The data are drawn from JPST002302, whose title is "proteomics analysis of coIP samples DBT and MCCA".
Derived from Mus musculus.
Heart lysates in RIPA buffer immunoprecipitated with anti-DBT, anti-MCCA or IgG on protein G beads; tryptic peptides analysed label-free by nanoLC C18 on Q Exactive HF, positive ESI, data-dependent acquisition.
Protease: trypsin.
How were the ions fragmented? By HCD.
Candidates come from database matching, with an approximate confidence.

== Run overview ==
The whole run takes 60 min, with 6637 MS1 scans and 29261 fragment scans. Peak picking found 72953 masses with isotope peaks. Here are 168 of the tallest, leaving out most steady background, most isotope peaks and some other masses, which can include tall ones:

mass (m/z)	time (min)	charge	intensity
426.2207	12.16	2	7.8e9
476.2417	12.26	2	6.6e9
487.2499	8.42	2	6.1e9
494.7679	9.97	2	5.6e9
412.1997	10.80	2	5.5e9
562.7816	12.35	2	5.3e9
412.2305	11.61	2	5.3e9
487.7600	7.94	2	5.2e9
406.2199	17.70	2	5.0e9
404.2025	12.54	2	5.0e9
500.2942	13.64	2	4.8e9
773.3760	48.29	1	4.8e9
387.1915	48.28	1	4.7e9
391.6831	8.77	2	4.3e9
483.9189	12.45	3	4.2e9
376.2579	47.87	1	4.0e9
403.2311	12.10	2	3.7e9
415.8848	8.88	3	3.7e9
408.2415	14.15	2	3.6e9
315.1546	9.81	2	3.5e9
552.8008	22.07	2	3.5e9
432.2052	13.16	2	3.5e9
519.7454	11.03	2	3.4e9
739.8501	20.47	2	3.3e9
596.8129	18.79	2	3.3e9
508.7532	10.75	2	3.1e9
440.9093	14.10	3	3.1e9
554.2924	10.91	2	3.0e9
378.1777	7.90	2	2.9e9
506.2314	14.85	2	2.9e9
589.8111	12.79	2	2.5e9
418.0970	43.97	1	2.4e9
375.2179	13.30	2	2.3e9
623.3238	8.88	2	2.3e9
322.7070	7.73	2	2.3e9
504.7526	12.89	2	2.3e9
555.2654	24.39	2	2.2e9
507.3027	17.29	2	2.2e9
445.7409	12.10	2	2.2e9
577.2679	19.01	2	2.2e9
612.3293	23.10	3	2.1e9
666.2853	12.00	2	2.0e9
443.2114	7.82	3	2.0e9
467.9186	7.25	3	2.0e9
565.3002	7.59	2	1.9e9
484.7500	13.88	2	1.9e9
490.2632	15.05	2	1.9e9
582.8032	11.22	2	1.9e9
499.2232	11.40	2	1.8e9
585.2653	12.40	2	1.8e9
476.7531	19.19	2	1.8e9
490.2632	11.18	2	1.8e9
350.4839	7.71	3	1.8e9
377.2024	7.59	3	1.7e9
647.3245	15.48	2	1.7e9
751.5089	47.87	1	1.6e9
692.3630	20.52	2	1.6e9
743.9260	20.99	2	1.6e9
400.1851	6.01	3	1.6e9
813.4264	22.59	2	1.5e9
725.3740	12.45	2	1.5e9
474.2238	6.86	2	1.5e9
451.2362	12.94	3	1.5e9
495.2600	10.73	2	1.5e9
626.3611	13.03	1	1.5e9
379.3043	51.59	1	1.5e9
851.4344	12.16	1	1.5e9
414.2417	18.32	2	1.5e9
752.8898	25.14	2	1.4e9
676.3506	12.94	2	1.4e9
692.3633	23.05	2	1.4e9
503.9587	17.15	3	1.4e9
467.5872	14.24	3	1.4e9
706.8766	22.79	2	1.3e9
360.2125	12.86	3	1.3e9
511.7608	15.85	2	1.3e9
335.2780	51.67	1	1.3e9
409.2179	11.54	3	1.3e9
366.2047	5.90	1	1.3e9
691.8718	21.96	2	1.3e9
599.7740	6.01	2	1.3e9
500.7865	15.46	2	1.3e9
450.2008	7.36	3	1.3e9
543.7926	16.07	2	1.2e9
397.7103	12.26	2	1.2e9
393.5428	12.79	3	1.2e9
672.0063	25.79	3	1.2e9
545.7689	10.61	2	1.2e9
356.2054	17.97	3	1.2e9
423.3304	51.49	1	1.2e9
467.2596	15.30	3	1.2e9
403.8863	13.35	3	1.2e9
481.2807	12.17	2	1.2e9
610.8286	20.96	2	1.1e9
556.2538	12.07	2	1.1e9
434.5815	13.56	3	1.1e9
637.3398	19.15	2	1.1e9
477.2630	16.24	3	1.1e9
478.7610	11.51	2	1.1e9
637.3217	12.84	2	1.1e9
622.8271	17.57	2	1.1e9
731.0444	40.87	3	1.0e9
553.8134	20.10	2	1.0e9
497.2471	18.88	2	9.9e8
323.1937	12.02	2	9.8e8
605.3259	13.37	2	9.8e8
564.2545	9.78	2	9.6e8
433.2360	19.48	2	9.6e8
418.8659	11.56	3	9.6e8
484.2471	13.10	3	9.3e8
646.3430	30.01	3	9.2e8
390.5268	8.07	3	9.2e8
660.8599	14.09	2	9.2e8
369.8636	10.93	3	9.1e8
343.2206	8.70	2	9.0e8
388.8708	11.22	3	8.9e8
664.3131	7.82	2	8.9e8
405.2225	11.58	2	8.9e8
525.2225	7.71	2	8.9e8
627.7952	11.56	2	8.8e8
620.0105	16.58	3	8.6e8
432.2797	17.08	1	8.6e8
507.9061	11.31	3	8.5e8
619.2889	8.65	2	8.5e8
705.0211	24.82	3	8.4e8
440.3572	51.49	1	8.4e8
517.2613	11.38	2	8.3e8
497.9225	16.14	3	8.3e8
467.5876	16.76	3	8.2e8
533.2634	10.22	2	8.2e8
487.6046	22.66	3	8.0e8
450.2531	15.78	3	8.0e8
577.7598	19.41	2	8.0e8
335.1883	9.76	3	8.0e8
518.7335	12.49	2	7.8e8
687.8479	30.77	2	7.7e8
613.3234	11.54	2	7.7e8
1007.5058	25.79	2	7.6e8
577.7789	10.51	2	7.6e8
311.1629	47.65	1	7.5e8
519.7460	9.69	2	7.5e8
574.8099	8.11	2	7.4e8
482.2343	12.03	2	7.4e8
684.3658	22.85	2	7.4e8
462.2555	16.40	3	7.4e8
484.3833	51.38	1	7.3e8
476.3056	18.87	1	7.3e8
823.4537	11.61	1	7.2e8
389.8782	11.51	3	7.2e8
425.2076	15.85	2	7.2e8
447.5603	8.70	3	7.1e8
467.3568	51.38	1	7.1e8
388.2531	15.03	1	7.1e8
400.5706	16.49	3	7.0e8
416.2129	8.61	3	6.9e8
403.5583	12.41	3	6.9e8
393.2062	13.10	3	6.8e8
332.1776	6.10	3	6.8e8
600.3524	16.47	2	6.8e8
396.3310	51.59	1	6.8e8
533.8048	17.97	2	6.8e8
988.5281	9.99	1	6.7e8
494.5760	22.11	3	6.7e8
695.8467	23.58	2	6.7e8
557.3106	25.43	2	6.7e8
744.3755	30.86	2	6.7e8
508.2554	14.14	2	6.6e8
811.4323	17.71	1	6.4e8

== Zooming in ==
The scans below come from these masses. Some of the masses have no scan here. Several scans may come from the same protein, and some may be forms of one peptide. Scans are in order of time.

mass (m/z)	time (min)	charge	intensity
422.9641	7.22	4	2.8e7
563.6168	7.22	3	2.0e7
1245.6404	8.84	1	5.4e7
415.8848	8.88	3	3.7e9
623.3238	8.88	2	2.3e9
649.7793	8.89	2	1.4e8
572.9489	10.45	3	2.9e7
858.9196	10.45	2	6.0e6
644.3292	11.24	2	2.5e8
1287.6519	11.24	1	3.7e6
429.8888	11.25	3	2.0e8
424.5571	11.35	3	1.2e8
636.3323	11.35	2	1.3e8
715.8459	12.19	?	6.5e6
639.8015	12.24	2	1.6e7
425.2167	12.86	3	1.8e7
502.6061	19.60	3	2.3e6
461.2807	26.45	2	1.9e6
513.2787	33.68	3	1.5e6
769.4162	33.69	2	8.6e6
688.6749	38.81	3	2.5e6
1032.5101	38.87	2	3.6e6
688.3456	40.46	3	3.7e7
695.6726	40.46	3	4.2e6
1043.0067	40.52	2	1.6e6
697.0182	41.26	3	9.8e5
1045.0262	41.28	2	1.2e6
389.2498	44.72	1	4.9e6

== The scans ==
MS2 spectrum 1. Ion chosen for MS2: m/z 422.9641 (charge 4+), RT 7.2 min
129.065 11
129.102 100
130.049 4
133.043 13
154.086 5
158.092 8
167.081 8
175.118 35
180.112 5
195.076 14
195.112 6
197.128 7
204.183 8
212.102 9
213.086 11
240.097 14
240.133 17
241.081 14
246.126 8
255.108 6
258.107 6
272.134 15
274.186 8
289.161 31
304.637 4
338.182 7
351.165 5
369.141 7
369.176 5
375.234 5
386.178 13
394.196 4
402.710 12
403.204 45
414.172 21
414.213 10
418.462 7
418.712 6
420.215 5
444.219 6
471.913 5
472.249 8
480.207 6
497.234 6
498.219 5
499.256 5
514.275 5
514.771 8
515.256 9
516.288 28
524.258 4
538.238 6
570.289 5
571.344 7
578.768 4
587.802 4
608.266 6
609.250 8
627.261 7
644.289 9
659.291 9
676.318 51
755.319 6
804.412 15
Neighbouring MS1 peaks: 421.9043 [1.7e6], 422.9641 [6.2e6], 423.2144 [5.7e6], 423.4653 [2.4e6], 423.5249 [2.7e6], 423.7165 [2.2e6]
Peak assignments: y1 175.118, y2 289.161, y3 403.204, y4 516.288, y5 676.318, y6 804.412, y6^2+ 402.710, y9^2+ 587.802, b2 258.107, b5 644.289, y1-NH3 158.092, y2-NH3 272.134, y3-NH3 386.178, y4-NH3 499.256, y5-NH3 659.291, y6-NH3^2+ 394.196, y8-NH3^2+ 514.771, b2-H2O 240.097, b2-NH3 241.081, b3-H2O 369.141, b4-H2O 497.234, b4-NH3 498.219, b5-NH3 627.261, b6-NH3 755.319, b9-NH3^2+ 578.768, prec-H2O^4+ 418.462, prec-NH3^4+ 418.712, C(cam) immonium 133.043
Candidate sequences:
1. QEEKEQIKC[Carbamidomethyl]LNNR - 99%

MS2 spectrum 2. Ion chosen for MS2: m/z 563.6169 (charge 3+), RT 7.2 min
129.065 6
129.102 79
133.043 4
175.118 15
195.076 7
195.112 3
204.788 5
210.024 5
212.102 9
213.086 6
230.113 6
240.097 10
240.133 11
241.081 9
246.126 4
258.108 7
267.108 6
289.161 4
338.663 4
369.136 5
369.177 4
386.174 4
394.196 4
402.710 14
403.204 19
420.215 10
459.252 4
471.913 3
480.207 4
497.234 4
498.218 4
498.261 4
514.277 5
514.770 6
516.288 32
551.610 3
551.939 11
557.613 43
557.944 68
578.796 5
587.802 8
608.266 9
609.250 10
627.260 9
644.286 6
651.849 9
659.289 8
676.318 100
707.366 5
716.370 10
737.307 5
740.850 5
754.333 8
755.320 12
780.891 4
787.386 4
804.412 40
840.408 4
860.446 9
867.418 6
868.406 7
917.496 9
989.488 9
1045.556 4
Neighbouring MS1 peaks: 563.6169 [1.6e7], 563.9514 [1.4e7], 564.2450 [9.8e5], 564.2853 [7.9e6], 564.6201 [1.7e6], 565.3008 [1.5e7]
The same neutral mass as scan 1, at another charge and at about the same time. The peaks in common include that scan's y1, y2, y3, y4, y5, y6, y6^2+ and y9^2+.
Peak assignments: y1 175.118, y2 289.161, y3 403.204, y4 516.288, y5 676.318, y5^2+ 338.663, y6 804.412, y6^2+ 402.710, y7 917.496, y7^2+ 459.252, y8 1045.556, y9^2+ 587.802, y10^2+ 651.849, y11^2+ 716.370, y12^2+ 780.891, b2 258.108, b5 644.286, y3-NH3 386.174, y5-NH3 659.289, y6-NH3 787.386, y6-NH3^2+ 394.196, y8-NH3^2+ 514.770, y9-H2O^2+ 578.796, y11-H2O^2+ 707.366, b2-H2O 240.097, b2-NH3 241.081, b3-H2O 369.136, b4-H2O 497.234, b4-NH3 498.218, b5-NH3 627.260, b6-H2O 754.333, b6-NH3 755.320, b7-H2O 867.418, b7-NH3 868.406, b8-H2O^2+ 498.261, a2 230.113, prec-H2O^3+ 557.613, prec-NH3^3+ 557.944, C(cam) immonium 133.043
Candidate sequences:
1. QEEKEQIKC[Carbamidomethyl]LNNR - 99%

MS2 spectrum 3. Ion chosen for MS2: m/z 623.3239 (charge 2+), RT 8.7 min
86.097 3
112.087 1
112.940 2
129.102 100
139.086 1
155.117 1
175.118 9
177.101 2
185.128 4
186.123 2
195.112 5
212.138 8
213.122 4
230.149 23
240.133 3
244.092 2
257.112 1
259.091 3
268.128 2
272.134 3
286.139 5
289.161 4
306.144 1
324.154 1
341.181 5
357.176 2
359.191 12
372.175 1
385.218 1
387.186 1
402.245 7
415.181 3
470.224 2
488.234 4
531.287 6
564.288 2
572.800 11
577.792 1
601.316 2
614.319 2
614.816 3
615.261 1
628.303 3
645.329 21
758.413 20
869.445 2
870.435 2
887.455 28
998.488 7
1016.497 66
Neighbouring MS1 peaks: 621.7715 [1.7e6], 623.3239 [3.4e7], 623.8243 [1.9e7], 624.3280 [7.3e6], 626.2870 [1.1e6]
Peak assignments: y1 175.118, y2 289.161, y3 402.245, y4 531.287, y5 645.329, y6 758.413, y7 887.455, y8 1016.497, y9^2+ 572.800, b2 230.149, b3 359.191, b4 488.234, b5 601.316, y2-NH3 272.134, y3-NH3 385.218, y5-NH3 628.303, y7-H2O 869.445, y7-NH3 870.435, y8-H2O 998.488, y9-NH3^2+ 564.288, b2-H2O 212.138, b2-NH3 213.122, b3-H2O 341.181, b4-H2O 470.224, prec-H2O^2+ 614.319, int. NE 244.092, int. EE 259.091, int. EIN 357.176, int. EEI 372.175, int. KEE 387.186, L/I immonium 86.097, R-NH3 immonium 112.087, prec-H2O^2+ M+1 614.816
Candidate sequences:
1. TKEEINELNR - 99%

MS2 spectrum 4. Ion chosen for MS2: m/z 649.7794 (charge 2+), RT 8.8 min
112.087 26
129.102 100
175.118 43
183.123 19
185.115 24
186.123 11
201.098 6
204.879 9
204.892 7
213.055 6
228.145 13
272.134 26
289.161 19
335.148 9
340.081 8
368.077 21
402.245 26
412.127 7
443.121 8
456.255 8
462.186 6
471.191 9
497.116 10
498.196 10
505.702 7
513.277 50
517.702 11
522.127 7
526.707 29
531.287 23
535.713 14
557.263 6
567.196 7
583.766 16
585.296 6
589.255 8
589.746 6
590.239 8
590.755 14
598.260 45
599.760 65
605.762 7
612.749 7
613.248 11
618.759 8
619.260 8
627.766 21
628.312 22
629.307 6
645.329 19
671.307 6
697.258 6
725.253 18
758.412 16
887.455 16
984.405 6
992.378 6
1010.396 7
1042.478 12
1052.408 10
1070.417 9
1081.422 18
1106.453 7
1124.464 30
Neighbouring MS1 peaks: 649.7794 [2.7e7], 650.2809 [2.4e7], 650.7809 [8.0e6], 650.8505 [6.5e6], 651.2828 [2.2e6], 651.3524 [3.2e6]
Compared with scan 3, the neutral mass is about 52.91 Da heavier. Recurring here: that scan's y1, y2, y3, y4, y5, y6 and y7.
Peak assignments: y1 175.118, y2 289.161, y3 402.245, y4 531.287, y5 645.329, y6 758.412, y7 887.455, b8 1010.396, b8^2+ 505.702, y2-NH3 272.134, y4-H2O 513.277, b8-H2O 992.378, R-NH3 immonium 112.087
Candidate sequences:
1. TKEEINELNR + an iron(III) ion in place of three protons (+52.911 Da) (site open) - 80%
2. KTEEINELNR with an iron(III) ion in place of three protons (+52.911 Da) (unlocalised) - 10%
Two adjacent residues could be the other way round.

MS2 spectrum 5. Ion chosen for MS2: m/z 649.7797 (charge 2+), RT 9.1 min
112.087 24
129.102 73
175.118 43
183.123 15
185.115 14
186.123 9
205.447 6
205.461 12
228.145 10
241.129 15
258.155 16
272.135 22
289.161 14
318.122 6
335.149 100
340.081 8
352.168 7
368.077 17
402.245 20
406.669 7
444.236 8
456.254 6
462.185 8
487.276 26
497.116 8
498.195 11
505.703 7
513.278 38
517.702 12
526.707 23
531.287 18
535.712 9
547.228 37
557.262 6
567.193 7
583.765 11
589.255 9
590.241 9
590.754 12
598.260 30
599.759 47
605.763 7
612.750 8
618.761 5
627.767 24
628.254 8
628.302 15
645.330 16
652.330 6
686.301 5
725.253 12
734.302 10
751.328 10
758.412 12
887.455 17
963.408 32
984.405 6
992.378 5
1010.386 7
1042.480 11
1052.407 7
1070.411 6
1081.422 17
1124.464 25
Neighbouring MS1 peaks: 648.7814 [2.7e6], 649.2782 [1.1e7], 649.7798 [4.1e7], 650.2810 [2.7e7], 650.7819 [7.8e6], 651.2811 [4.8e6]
Against scan 3, the neutral mass is about 52.91 Da heavier. The peaks in common include that scan's y1, y2, y3, y4, y5, y6 and y7.
Peak assignments: y1 175.118, y2 289.161, y3 402.245, y4 531.287, y5 645.330, y6 758.412, y7 887.455, y7^2+ 444.236, b8^2+ 505.703, y2-NH3 272.135, y4-H2O 513.278, y5-NH3 628.302, b8-H2O 992.378, R-NH3 immonium 112.087
Candidate sequences:
1. TKEEINELNR with an iron(III) ion in place of three protons (+52.911 Da) (unlocalised) - 75%
2. KTEEINELNR and an iron(III) ion in place of three protons (+52.911 Da), position not fixed by the fragments - 10%
Two adjacent residues could be the other way round.

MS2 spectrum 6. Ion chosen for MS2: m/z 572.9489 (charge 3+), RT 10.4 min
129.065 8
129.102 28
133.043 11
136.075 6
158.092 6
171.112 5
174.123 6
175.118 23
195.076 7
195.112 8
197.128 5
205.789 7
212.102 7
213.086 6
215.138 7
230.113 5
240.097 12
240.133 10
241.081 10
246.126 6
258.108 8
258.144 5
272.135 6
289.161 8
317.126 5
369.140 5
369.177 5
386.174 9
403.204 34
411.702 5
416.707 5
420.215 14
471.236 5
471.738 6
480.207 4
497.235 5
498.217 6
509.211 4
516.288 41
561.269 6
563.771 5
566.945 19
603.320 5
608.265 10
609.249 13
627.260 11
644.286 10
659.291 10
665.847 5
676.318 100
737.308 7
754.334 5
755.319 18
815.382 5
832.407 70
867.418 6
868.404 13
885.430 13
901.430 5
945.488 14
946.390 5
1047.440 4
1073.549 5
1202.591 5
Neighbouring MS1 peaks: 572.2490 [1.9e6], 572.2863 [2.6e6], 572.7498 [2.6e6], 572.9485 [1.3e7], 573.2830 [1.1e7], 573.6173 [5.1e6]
Against scan 2, the neutral mass is about 28.00 Da heavier. Recurring here: that scan's b2, b5, y1, y2, y3, y4 and y5. Shifted by that mass, divided by the ion's charge: scan 2's y6 to 832.407, y6^2+ to 416.707, y7 to 945.488, y8 to 1073.549, y10^2+ to 665.847.
Peak assignments: y1 175.118, y2 289.161, y3 403.204, y4 516.288, y5 676.318, y6 832.407, y6^2+ 416.707, y7 945.488, y8 1073.549, y9 1202.591, y10^2+ 665.847, b2 258.108, b5 644.286, b7 885.430, y1-NH3 158.092, y2-NH3 272.135, y3-NH3 386.174, y5-NH3 659.291, y6-NH3 815.382, b2-H2O 240.097, b2-NH3 241.081, b3-H2O 369.140, b4-H2O 497.235, b4-NH3 498.217, b5-NH3 627.260, b6-H2O 754.334, b6-NH3 755.319, b7-H2O 867.418, b7-NH3 868.404, a2 230.113, prec-H2O^3+ 566.945, int. EK-H2O 240.133, int. EK 258.144, int. K[Formyl]C[Carbamidomethyl] 317.126, C(cam) immonium 133.043
Candidate sequences:
1. QEEKEQIK[Formyl]C[Carbamidomethyl]LNNR - 90%

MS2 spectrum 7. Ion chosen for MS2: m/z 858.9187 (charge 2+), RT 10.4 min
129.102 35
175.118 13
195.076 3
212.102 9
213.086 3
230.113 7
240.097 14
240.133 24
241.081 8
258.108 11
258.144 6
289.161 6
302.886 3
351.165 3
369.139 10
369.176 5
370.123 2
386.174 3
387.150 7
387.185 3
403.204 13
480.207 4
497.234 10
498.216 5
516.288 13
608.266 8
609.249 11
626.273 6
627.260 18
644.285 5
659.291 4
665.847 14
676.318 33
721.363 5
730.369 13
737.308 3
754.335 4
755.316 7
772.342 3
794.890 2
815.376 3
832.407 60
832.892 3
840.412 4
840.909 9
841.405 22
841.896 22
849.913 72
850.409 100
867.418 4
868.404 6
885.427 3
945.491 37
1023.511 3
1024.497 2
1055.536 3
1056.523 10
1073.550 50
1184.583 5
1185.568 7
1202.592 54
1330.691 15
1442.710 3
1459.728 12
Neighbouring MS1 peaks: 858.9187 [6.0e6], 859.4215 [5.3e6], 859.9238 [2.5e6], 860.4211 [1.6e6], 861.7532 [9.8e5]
Same neutral mass as scan 6, at another charge and at about the same time. Shared peaks include that scan's y3, y4, y5, y6, y7, y8, y9 and y10^2+.
Peak assignments: y1 175.118, y2 289.161, y3 403.204, y4 516.288, y5 676.318, y6 832.407, y7 945.491, y8 1073.550, y9 1202.592, y10 1330.691, y10^2+ 665.847, y11 1459.728, y11^2+ 730.369, y12^2+ 794.890, b2 258.108, b3 387.150, b5 644.285, b6 772.342, b7 885.427, y3-NH3 386.174, y5-NH3 659.291, y6-NH3 815.376, y8-NH3 1056.523, y9-H2O 1184.583, y9-NH3 1185.568, y11-NH3 1442.710, y11-H2O^2+ 721.363, b2-H2O 240.097, b2-NH3 241.081, b3-H2O 369.139, b3-NH3 370.123, b4-H2O 497.234, b4-NH3 498.216, b5-H2O 626.273, b5-NH3 627.260, b6-H2O 754.335, b6-NH3 755.316, b7-H2O 867.418, b7-NH3 868.404, b8-H2O 1023.511, b8-NH3 1024.497, a2 230.113, prec-H2O^2+ 849.913, prec-NH3^2+ 850.409, int. EK-H2O 240.133, int. EK 258.144, int. EEK-H2O 369.176, int. EEK 387.185
Candidate sequences:
1. QEEKEQIK[Formyl]C[Carbamidomethyl]LNNR - 90%

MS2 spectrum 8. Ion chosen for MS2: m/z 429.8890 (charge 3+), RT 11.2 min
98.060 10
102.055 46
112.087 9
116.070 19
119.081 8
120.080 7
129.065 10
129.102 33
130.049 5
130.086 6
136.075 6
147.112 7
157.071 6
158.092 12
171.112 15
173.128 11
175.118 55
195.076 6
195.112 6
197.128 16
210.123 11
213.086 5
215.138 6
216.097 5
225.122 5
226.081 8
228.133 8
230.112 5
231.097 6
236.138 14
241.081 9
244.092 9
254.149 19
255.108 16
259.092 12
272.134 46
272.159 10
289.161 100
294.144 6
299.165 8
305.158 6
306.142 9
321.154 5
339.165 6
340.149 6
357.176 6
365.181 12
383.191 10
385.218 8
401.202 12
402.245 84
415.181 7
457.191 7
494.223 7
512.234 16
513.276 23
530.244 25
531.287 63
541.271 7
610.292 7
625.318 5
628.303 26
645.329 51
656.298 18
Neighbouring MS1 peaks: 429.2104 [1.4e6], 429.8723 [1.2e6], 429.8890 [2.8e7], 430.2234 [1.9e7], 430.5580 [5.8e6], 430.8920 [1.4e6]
Relative to scan 3, the neutral mass is about 42.01 Da heavier. The peaks in common include that scan's y1, y2, y3, y4 and y5. Moved by the same mass: scan 3's b2 to 272.159, b3 to 401.202, b4 to 530.244.
Peak assignments: y1 175.118, y2 289.161, y3 402.245, y4 531.287, y5 645.329, b2 272.159, b3 401.202, b4 530.244, y1-NH3 158.092, y2-NH3 272.134, y3-NH3 385.218, y4-H2O 513.276, y5-NH3 628.303, b2-H2O 254.149, b3-H2O 383.191, b4-H2O 512.234, b5-H2O 625.318, a1 116.070, int. NE-CO 216.097, int. NE-H2O 226.081, int. IN 228.133, int. EE-CO 231.097, int. EE-H2O 241.081, int. NE 244.092, int. EE 259.092, int. EIN-H2O 339.165, int. EIN 357.176, E immonium 102.055, R-NH3 immonium 112.087
Candidate sequences:
1. [Acetyl]-TKEEINELNR - 90%

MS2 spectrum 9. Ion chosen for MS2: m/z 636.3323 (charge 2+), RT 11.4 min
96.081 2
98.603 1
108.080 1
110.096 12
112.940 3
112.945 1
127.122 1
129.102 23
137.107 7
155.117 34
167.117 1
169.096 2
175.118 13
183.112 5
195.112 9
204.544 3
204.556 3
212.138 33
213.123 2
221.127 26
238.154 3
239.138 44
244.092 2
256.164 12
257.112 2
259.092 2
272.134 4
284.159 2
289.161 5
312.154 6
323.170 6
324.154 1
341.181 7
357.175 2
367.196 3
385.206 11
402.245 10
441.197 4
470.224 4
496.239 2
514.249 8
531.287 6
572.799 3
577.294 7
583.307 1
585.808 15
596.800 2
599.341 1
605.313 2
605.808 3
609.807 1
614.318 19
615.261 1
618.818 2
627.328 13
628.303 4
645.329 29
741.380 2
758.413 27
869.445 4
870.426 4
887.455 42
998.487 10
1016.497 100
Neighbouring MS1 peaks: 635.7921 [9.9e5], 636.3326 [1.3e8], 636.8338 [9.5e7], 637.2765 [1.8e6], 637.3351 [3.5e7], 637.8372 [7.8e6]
Relative to scan 3, the neutral mass is about 26.02 Da heavier. Shared peaks include scan 3's y2, y3, y4, y5, y6, y7, y8 and y9^2+. Moved by the same mass: scan 3's b2 to 256.164, b3 to 385.206, b4 to 514.249, b5 to 627.328.
Peak assignments: y1 175.118, y2 289.161, y3 402.245, y4 531.287, y5 645.329, y5^2+ 323.170, y6 758.413, y7 887.455, y8 1016.497, y9^2+ 572.799, b2 256.164, b3 385.206, b4 514.249, b5 627.328, b6 741.380, b7 870.426, y2-NH3 272.134, y5-NH3 628.303, y7-H2O 869.445, y8-H2O 998.487, b2-H2O 238.154, b2-NH3 239.138, b3-H2O 367.196, b4-H2O 496.239, a5 599.341, int. NE 244.092, int. EE 259.092, int. EIN 357.175
Candidate sequences:
1. [Delta:H(2)C(2)]-TKEEINELNR - 85%
2. something unlisted - 15%

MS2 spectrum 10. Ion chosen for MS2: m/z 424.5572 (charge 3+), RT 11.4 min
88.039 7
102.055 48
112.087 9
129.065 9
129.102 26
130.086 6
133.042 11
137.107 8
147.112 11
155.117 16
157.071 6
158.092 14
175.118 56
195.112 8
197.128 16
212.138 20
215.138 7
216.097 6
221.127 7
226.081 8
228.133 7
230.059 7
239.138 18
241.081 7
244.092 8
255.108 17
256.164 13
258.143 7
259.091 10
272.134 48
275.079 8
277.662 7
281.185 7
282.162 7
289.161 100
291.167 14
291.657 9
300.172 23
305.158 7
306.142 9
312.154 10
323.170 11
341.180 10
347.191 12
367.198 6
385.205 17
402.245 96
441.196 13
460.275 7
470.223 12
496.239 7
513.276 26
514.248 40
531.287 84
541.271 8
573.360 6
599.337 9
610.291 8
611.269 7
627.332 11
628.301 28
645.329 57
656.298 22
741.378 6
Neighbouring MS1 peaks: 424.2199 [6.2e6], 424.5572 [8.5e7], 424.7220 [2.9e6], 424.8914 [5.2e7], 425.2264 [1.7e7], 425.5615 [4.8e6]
The same neutral mass as scan 9, in a different charge state and at about the same time. Recurring here: that scan's b5, b6, y1, y2, y3, y4, y5 and y5^2+.
Peak assignments: y1 175.118, y2 289.161, y3 402.245, y4 531.287, y5 645.329, y5^2+ 323.170, b2 256.164, b3 385.205, b4 514.248, b5 627.332, b6 741.378, y1-NH3 158.092, y2-NH3 272.134, y4-H2O 513.276, y5-NH3 628.301, b2-NH3 239.138, b3-H2O 367.198, b4-H2O 496.239, a5 599.337, int. NE-CO 216.097, int. NE-H2O 226.081, int. IN 228.133, int. EE-H2O 241.081, int. NE 244.092, int. KE 258.143, int. EE 259.091, E immonium 102.055, R-NH3 immonium 112.087
Candidate sequences:
1. [Delta:H(2)C(2)]-TKEEINELNR - 85%
2. something unlisted - 15%

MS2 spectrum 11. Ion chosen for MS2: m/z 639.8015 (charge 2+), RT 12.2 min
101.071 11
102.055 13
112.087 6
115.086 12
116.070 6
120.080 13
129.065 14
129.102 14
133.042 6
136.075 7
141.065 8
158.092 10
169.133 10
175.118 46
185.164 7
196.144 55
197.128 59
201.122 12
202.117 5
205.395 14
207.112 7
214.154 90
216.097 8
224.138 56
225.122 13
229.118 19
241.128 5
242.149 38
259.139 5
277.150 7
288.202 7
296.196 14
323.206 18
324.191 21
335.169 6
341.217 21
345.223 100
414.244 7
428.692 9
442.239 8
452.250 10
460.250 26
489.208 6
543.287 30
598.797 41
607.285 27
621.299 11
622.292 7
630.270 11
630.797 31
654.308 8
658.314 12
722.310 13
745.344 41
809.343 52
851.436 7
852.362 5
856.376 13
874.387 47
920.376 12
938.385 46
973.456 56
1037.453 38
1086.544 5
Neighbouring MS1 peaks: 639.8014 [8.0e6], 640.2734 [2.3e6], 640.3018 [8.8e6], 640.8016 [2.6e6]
Peak assignments: y1 175.118, y2 288.202, y3 345.223, y4 460.250, y5 607.285, y6 722.310, y7 809.343, y8 938.385, y9 1037.453, b2 242.149, b3 341.217, y1-NH3 158.092, y4-H2O 442.239, y5-CH4SO 543.287, y6-CH4SO 658.314, y7-CH4SO 745.344, y8-CH4SO 874.387, y8-H2O 920.376, y9-CH4SO 973.456, y10-CH4SO 1086.544, b2-H2O 224.138, b2-NH3 225.122, b3-H2O 323.206, b3-NH3 324.191, b4-H2O 452.250, b6-H2O 654.308, a1 101.071, a2 214.154, prec-H2O^2+ 630.797, int. VE-CO 201.122, int. VE 229.118, E immonium 102.055, R-NH3 immonium 112.087
Candidate sequences:
1. QLVESDM[Oxidation]N[Deamidated]GLR - 99%

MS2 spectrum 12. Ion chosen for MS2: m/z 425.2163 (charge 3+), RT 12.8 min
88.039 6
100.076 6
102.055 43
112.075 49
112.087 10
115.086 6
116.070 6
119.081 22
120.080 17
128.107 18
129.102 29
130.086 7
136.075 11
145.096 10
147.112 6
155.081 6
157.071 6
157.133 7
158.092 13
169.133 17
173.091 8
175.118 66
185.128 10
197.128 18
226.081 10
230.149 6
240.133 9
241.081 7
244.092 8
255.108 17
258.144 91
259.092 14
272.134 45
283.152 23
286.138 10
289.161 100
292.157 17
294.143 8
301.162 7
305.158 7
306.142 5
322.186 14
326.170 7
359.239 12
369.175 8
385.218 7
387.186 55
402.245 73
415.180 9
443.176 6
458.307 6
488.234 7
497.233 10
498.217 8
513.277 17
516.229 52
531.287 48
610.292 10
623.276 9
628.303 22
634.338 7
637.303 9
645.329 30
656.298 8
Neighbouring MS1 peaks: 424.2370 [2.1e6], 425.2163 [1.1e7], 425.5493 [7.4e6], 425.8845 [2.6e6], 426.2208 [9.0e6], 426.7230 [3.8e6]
Compared with scan 3, the neutral mass is about 27.99 Da heavier. The peaks in common include that scan's y1, y2, y3, y4 and y5. Shifted by that mass: scan 3's b2 to 258.144, b3 to 387.186, b4 to 516.229.
Peak assignments: y1 175.118, y2 289.161, y3 402.245, y4 531.287, y5 645.329, b2 258.144, b3 387.186, b4 516.229, y1-NH3 158.092, y2-NH3 272.134, y3-NH3 385.218, y4-H2O 513.277, y5-NH3 628.303, b2-H2O 240.133, b3-H2O 369.175, b4-H2O 498.217, a1 102.055, a2 230.149, a4 488.234, int. NE-H2O 226.081, int. EE-H2O 241.081, int. NE 244.092, int. EE 259.092, R-NH3 immonium 112.087
Candidate sequences:
1. [Formyl]-TKEEINELNR - 55%
2. TK[Formyl]EEINELNR - 35%
The fragments leave the site open.

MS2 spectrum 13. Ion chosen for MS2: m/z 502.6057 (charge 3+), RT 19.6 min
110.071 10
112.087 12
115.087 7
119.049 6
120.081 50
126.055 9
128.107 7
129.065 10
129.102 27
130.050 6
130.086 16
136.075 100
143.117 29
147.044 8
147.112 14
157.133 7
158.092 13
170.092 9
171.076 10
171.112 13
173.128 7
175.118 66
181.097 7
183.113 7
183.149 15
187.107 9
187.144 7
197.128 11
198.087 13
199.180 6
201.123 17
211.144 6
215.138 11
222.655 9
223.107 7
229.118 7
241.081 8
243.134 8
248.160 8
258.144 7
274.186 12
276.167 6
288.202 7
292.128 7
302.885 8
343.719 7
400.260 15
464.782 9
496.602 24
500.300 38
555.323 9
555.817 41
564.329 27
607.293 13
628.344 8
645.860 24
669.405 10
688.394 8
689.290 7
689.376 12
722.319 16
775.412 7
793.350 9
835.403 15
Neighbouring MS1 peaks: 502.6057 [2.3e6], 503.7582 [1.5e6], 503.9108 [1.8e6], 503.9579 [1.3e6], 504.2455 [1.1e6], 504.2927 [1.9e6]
Peak assignments: y1 175.118, y3^2+ 222.655, y5^2+ 343.719, y6^2+ 400.260, y7^2+ 464.782, y8^2+ 500.300, y9^2+ 564.329, y10^2+ 645.860, y11^2+ 689.376, y1-NH3 158.092, y5-NH3 669.405, y9-H2O^2+ 555.323, y9-NH3^2+ 555.817, b2-H2O 198.087, b6-H2O 689.290, prec-H2O^3+ 496.602, int. EI-CO 215.138, int. EI 243.134, int. YQ 292.128, R-NH3 immonium 112.087, Y immonium 136.075
Candidate sequences:
1. QSYQAEIIELRR - 99%

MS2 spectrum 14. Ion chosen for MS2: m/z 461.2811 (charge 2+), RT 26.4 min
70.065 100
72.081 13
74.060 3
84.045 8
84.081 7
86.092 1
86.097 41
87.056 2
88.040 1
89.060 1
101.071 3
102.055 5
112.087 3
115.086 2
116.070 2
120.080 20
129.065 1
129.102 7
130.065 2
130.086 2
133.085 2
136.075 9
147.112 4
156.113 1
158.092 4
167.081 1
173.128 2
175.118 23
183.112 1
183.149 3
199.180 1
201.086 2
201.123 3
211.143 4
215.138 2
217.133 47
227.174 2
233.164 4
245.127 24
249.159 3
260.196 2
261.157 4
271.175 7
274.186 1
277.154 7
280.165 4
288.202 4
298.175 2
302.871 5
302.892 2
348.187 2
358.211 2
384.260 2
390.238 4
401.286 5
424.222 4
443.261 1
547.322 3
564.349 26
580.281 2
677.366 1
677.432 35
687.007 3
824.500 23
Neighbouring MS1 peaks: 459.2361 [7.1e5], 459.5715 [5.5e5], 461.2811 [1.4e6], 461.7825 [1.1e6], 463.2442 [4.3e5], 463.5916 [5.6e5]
Peak assignments: y1 175.118, y2 288.202, y3 401.286, y4 564.349, y5 677.432, y6 824.500, b2 245.127, b3 358.211, y1-NH3 158.092, y2-NH3 271.175, y3-NH3 384.260, y4-NH3 547.322, a2 217.133, int. II-CO 199.180, int. II 227.174, int. FI-CO 233.164, int. IY-CO 249.159, int. FI 261.157, int. IY 277.154, int. IYI 390.238, int. FIY 424.222, P immonium 70.065, L/I immonium 86.097, R-NH3 immonium 112.087, F immonium 120.080, Y immonium 136.075
Candidate sequences:
1. PFIYIIR - 50%
2. PFLYLIR - 50%
The I/L forms fit the peaks equally well.

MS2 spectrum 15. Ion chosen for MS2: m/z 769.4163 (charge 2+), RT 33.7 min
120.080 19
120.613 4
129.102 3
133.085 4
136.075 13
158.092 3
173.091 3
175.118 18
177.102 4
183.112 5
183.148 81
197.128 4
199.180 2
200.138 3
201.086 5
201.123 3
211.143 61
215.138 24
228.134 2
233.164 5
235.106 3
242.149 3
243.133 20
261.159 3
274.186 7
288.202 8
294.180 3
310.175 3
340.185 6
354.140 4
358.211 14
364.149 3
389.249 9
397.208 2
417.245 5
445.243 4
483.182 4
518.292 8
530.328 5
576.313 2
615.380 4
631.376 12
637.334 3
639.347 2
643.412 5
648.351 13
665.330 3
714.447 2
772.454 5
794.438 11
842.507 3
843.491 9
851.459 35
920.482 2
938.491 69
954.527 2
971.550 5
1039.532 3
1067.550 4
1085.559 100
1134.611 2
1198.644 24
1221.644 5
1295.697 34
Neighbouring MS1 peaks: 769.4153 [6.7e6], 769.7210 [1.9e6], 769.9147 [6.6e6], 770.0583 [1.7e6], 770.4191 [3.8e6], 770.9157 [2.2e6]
Peak assignments: y1 175.118, y2 288.202, y3 389.249, y4 518.292, y5 631.376, y6 794.438, y7 851.459, y8 938.491, y9 1085.559, y10 1198.644, y11 1295.697, y11^2+ 648.351, b2 243.133, b3 340.185, y1-NH3 158.092, y8-H2O 920.482, y9-H2O 1067.550, y11-H2O^2+ 639.347, a2 215.138, int. PL-CO 183.148, int. PL 211.143, int. LF-CO 233.164, int. FS 235.106, int. LF 261.159, int. PLF 358.211, int. PLFS 445.243, int. PLFSGY 665.330, F immonium 120.080, Y immonium 136.075
Candidate sequences:
1. LEPLFSGYIETLR - 99%

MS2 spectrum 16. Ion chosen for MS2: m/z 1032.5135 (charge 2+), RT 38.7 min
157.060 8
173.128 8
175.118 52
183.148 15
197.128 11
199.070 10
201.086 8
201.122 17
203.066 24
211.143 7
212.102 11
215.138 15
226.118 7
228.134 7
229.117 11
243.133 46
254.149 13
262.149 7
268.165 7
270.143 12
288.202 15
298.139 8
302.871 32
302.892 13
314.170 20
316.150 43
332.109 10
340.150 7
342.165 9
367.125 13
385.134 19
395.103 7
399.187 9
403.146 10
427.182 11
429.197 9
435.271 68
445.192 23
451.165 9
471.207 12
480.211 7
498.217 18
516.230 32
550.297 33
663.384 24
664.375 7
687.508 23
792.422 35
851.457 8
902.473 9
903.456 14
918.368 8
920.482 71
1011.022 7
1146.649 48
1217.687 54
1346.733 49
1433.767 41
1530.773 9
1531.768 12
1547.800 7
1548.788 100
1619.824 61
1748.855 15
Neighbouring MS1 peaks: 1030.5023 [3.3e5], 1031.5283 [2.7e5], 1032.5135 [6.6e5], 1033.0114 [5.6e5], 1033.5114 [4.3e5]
Peak assignments: y1 175.118, y2 288.202, y3 435.271, y4 550.297, y5 663.384, y6 792.422, y7 920.482, y9 1146.649, y10 1217.687, y11 1346.733, y12 1433.767, y13 1548.788, y14 1619.824, y15 1748.855, b2 203.066, b3 316.150, b4 445.192, b5 516.230, b9 918.368, y7-H2O 902.473, y7-NH3 903.456, y13-H2O 1530.773, y13-NH3 1531.768, b3-H2O 298.139, b4-H2O 427.182, b5-H2O 498.217, int. EA 201.086, int. DL-CO 201.122, int. LE-CO 215.138, int. DL 229.117, int. LE 243.133, int. LEA 314.170, int. N[Deamidated]SE 332.109, int. EAN[Deamidated]S 403.146, int. DLEA 429.197
Candidate sequences:
1. SDLEAN[Deamidated]SEALIQEIDFLR - 99%

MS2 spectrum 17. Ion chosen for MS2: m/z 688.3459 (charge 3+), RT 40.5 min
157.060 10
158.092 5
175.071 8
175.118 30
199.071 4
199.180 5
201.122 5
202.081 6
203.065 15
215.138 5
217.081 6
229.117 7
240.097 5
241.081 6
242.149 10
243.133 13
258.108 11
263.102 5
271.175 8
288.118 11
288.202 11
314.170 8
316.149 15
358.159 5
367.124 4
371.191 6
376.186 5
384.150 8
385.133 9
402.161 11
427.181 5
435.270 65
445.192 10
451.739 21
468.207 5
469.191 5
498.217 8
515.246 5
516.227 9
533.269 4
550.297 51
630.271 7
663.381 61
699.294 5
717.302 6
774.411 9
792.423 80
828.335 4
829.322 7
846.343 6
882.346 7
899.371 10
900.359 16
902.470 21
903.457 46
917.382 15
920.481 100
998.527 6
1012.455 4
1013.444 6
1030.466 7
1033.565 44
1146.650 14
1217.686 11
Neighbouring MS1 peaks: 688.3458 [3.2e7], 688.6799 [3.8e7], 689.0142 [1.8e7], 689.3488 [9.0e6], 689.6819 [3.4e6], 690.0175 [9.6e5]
Relative to scan 16, this peptide measures about 1.00 Da lighter. The peaks in common include scan 16's y2, y3, y4, y5, y6, y7, y9 and y10. Shifted by that mass: that scan's b9 to 917.382.
Peak assignments: y1 175.118, y2 288.202, y3 435.270, y4 550.297, y5 663.381, y6 792.423, y7 920.481, y8 1033.565, y9 1146.650, y10 1217.686, y13^2+ 774.411, b2 203.065, b3 316.149, b4 445.192, b5 516.227, b6 630.271, b7 717.302, b8 846.343, b9 917.382, b10 1030.466, y1-NH3 158.092, y2-NH3 271.175, y4-NH3 533.269, y7-H2O 902.470, y7-NH3 903.457, y7-H2O^2+ 451.739, b4-H2O 427.181, b5-H2O 498.217, b7-H2O 699.294, b8-H2O 828.335, b8-NH3 829.322, b9-H2O 899.371, b9-NH3 900.359, b10-H2O 1012.455, b10-NH3 1013.444, a2 175.071, int. SE-H2O 199.071, int. DL-CO 201.122, int. NS 202.081, int. LE-CO 215.138, int. SE 217.081, int. DL 229.117, int. QE-H2O 240.097, int. IQ 242.149, int. LE 243.133, int. QE 258.108, int. DF 263.102, int. SEA 288.118, int. LEA 314.170, int. DLE 358.159, int. IQE 371.191, int. IDF 376.186, int. EANS 402.161
Candidate sequences:
1. SDLEANSEALIQEIDFLR - 99%

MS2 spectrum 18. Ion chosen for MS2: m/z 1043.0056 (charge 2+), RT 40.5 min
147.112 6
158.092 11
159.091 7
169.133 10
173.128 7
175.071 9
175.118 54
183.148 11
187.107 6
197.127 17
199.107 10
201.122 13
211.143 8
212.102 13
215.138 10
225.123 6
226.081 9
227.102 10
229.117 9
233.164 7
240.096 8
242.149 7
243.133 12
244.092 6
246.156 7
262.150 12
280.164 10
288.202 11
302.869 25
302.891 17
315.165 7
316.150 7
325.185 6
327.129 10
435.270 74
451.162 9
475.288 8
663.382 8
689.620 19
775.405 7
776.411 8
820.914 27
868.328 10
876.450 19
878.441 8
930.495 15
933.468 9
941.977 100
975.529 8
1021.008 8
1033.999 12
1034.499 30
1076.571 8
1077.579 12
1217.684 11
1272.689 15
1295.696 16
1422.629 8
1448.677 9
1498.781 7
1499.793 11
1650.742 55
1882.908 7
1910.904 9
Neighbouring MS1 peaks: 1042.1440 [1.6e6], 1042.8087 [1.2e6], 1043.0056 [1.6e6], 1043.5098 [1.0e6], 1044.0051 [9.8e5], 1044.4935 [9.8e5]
Peak assignments: y1 175.118, y2 288.202, y3 435.270, y5 663.382, y10 1217.684, y16^2+ 941.977, b3 316.150, b8 868.328, b13 1422.629, b15 1650.742, b17 1910.904, y1-NH3 158.092, y16-NH3^2+ 933.468, a2 175.071, a17 1882.908, prec-H2O^2+ 1033.999, prec-NH3^2+ 1034.499, int. DL-CO 201.122, int. EI-CO 215.138, int. EI-H2O 225.123, int. DL 229.117, int. IQ 242.149, int. EI 243.133
Candidate sequences:
1. SDLEANSEALIQEIDFLR and a sodium ion in place of a proton (+21.982 Da), position not fixed by the fragments - 35%
2. something unlisted - 65%

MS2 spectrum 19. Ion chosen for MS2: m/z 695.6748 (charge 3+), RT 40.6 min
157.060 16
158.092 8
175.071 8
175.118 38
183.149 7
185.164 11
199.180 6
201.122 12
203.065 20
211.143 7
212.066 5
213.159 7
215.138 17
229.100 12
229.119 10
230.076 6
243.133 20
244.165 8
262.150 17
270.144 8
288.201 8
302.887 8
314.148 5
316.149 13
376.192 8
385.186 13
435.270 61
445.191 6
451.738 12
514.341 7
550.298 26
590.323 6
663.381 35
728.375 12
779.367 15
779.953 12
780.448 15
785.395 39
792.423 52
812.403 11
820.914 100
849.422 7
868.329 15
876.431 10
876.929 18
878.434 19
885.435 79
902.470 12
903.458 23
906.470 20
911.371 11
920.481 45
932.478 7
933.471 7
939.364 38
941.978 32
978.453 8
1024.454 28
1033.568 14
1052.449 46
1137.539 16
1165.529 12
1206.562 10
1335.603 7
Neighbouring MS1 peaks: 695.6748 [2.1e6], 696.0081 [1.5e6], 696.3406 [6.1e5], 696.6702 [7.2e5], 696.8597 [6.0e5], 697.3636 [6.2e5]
Relative to scan 17, this peptide measures about 21.99 Da heavier. The peaks in common include that scan's y1, y2, y3, y4, y5, y6, y7 and y8. Moved by the same mass, divided by the ion's charge: that scan's b8 to 868.329, b9 to 939.364, b10 to 1052.449, y13^2+ to 785.395.
Peak assignments: y1 175.118, y2 288.201, y3 435.270, y4 550.298, y5 663.381, y6 792.423, y7 920.481, y8 1033.568, y12^2+ 728.375, y13^2+ 785.395, y14^2+ 820.914, y15^2+ 885.435, y16^2+ 941.978, b2 203.065, b3 316.149, b4 445.191, b8 868.329, b9 939.364, b10 1052.449, b11 1165.529, y1-NH3 158.092, y7-H2O 902.470, y7-NH3 903.458, y7-H2O^2+ 451.738, y14-NH3^2+ 812.403, y15-H2O^2+ 876.431, y15-NH3^2+ 876.929, y16-NH3^2+ 933.471, a2 175.071, a9 911.371, a10 1024.454, a11 1137.539, int. DL-CO 201.122, int. LE-CO 215.138, int. DL 229.119, int. LE 243.133
Candidate sequences:
1. SDLEANSEALIQEIDFLR with a sodium ion in place of a proton (+21.982 Da) (unlocalised) - 90%

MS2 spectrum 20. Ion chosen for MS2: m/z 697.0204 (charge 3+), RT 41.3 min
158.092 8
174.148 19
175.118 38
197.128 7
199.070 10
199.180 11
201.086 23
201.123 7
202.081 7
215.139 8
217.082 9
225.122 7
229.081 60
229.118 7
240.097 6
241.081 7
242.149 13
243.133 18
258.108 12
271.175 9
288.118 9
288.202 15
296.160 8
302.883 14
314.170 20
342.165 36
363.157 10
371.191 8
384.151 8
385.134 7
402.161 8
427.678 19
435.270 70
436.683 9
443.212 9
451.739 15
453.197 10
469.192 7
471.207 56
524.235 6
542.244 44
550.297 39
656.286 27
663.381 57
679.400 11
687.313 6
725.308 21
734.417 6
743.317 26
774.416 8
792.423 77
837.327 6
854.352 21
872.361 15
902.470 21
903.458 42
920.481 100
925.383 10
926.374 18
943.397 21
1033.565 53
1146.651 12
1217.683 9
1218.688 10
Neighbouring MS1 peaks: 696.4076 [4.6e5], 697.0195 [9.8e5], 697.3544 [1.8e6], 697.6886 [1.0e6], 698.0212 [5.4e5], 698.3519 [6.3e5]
Relative to scan 17, this peptide measures about 26.02 Da heavier. The peaks in common include that scan's y3, y4, y5, y6, y7, y8, y9 and y10. Shifted by that mass: scan 17's b3 to 342.165, b4 to 471.207, b5 to 542.244, b6 to 656.286, b7 to 743.317.
Peak assignments: y1 175.118, y2 288.202, y3 435.270, y4 550.297, y5 663.381, y6 792.423, y7 920.481, y8 1033.565, y9 1146.651, y10 1217.683, b2 229.081, b3 342.165, b4 471.207, b5 542.244, b6 656.286, b7 743.317, b8 872.361, b9 943.397, y1-NH3 158.092, y2-NH3 271.175, y7-H2O 902.470, y7-NH3 903.458, y7-H2O^2+ 451.739, b4-H2O 453.197, b5-H2O 524.235, b7-H2O 725.308, b8-H2O 854.352, b9-H2O 925.383, b9-NH3 926.374, a2 201.086, a3 314.170, a4 443.212, int. SE-H2O 199.070, int. DL-CO 201.123, int. NS 202.081, int. LE-CO 215.139, int. SE 217.082, int. LE-H2O 225.122, int. DL 229.118, int. QE-H2O 240.097, int. IQ 242.149, int. LE 243.133, int. QE 258.108, int. SEA 288.118, int. IQE 371.191, int. EANS 402.161, y10 M+1 1218.688
Candidate sequences:
1. [Delta:H(2)C(2)]-SDLEANSEALIQEIDFLR - 85%
2. something unlisted - 15%

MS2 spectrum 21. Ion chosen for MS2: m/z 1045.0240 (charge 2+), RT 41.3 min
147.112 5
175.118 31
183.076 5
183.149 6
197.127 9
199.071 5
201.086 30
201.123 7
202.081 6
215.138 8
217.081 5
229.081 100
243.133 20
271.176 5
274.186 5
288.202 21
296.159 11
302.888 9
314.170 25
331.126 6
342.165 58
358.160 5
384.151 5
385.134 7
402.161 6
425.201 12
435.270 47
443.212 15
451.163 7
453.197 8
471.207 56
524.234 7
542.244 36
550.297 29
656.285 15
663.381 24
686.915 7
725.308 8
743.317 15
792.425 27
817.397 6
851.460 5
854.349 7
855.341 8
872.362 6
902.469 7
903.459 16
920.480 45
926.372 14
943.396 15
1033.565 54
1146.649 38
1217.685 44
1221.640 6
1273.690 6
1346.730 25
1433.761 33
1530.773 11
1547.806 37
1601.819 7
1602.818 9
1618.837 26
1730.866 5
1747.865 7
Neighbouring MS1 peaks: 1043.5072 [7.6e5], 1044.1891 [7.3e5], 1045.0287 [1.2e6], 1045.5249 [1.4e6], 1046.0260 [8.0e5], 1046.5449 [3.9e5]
The same neutral mass as scan 20, in a different charge state and at about the same time. Recurring here: scan 20's y3, y4, y5, y6, y7, y8, y9 and y10.
Peak assignments: y1 175.118, y2 288.202, y3 435.270, y4 550.297, y5 663.381, y6 792.425, y7 920.480, y8 1033.565, y9 1146.649, y10 1217.685, y11 1346.730, y12 1433.761, y13 1547.806, y14 1618.837, b2 229.081, b3 342.165, b4 471.207, b5 542.244, b6 656.285, b7 743.317, b8 872.362, b9 943.396, y2-NH3 271.176, y7-H2O 902.469, y7-NH3 903.459, y13-NH3 1530.773, y14-NH3 1601.819, y15-NH3 1730.866, b4-H2O 453.197, b5-H2O 524.234, b7-H2O 725.308, b8-H2O 854.349, b8-NH3 855.341, b9-NH3 926.372, a2 201.086, a3 314.170, a4 443.212, int. SE-H2O 199.071, int. NS 202.081, int. LE-CO 215.138, int. SE 217.081, int. LE 243.133, int. NSE 331.126, int. DLE 358.160, int. EANS 402.161, y14-NH3 M+1 1602.818
Candidate sequences:
1. [Delta:H(2)C(2)]-SDLEANSEALIQEIDFLR - 90%

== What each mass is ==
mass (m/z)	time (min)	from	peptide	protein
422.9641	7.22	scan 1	QEEKEQIKC[Carbamidomethyl]LNNR	-
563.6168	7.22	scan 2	QEEKEQIKC[Carbamidomethyl]LNNR	-
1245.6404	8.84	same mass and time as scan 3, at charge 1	TKEEINELNR	-
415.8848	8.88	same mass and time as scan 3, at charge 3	TKEEINELNR	-
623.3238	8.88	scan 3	TKEEINELNR	-
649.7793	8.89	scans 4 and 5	TKEEINELNR, carrying an iron(III) ion in place of three protons (+52.911 Da) at an undetermined site (uncertain)	-
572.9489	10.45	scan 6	QEEKEQIK[Formyl]C[Carbamidomethyl]LNNR	-
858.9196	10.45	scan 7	QEEKEQIK[Formyl]C[Carbamidomethyl]LNNR	-
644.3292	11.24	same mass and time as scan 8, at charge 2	[Acetyl]-TKEEINELNR	-
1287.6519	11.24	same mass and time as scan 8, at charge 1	[Acetyl]-TKEEINELNR	-
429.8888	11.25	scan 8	[Acetyl]-TKEEINELNR	-
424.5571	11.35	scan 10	[Delta:H(2)C(2)]-TKEEINELNR	-
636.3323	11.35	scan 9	[Delta:H(2)C(2)]-TKEEINELNR	-
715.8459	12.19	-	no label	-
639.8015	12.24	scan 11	QLVESDM[Oxidation]N[Deamidated]GLR	-
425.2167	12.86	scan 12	[Formyl]-TKEEINELNR (site uncertain)	-
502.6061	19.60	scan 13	QSYQAEIIELRR	-
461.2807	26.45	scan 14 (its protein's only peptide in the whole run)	PFIYIIR (I or L uncertain)	Serpinb5 (or a close relative) (rests on one peptide)
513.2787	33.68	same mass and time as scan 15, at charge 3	LEPLFSGYIETLR	-
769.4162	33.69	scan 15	LEPLFSGYIETLR	-
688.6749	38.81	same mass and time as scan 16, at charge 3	SDLEAN[Deamidated]SEALIQEIDFLR	-
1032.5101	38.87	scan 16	SDLEAN[Deamidated]SEALIQEIDFLR	-
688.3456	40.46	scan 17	SDLEANSEALIQEIDFLR	-
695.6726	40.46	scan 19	SDLEANSEALIQEIDFLR and a sodium ion in place of a proton (+21.982 Da), position not fixed by the fragments	-
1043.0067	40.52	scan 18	SDLEANSEALIQEIDFLR and a sodium ion in place of a proton (+21.982 Da), position not fixed by the fragments (only a guess)	-
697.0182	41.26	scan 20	[Delta:H(2)C(2)]-SDLEANSEALIQEIDFLR	-
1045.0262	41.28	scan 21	[Delta:H(2)C(2)]-SDLEANSEALIQEIDFLR	-
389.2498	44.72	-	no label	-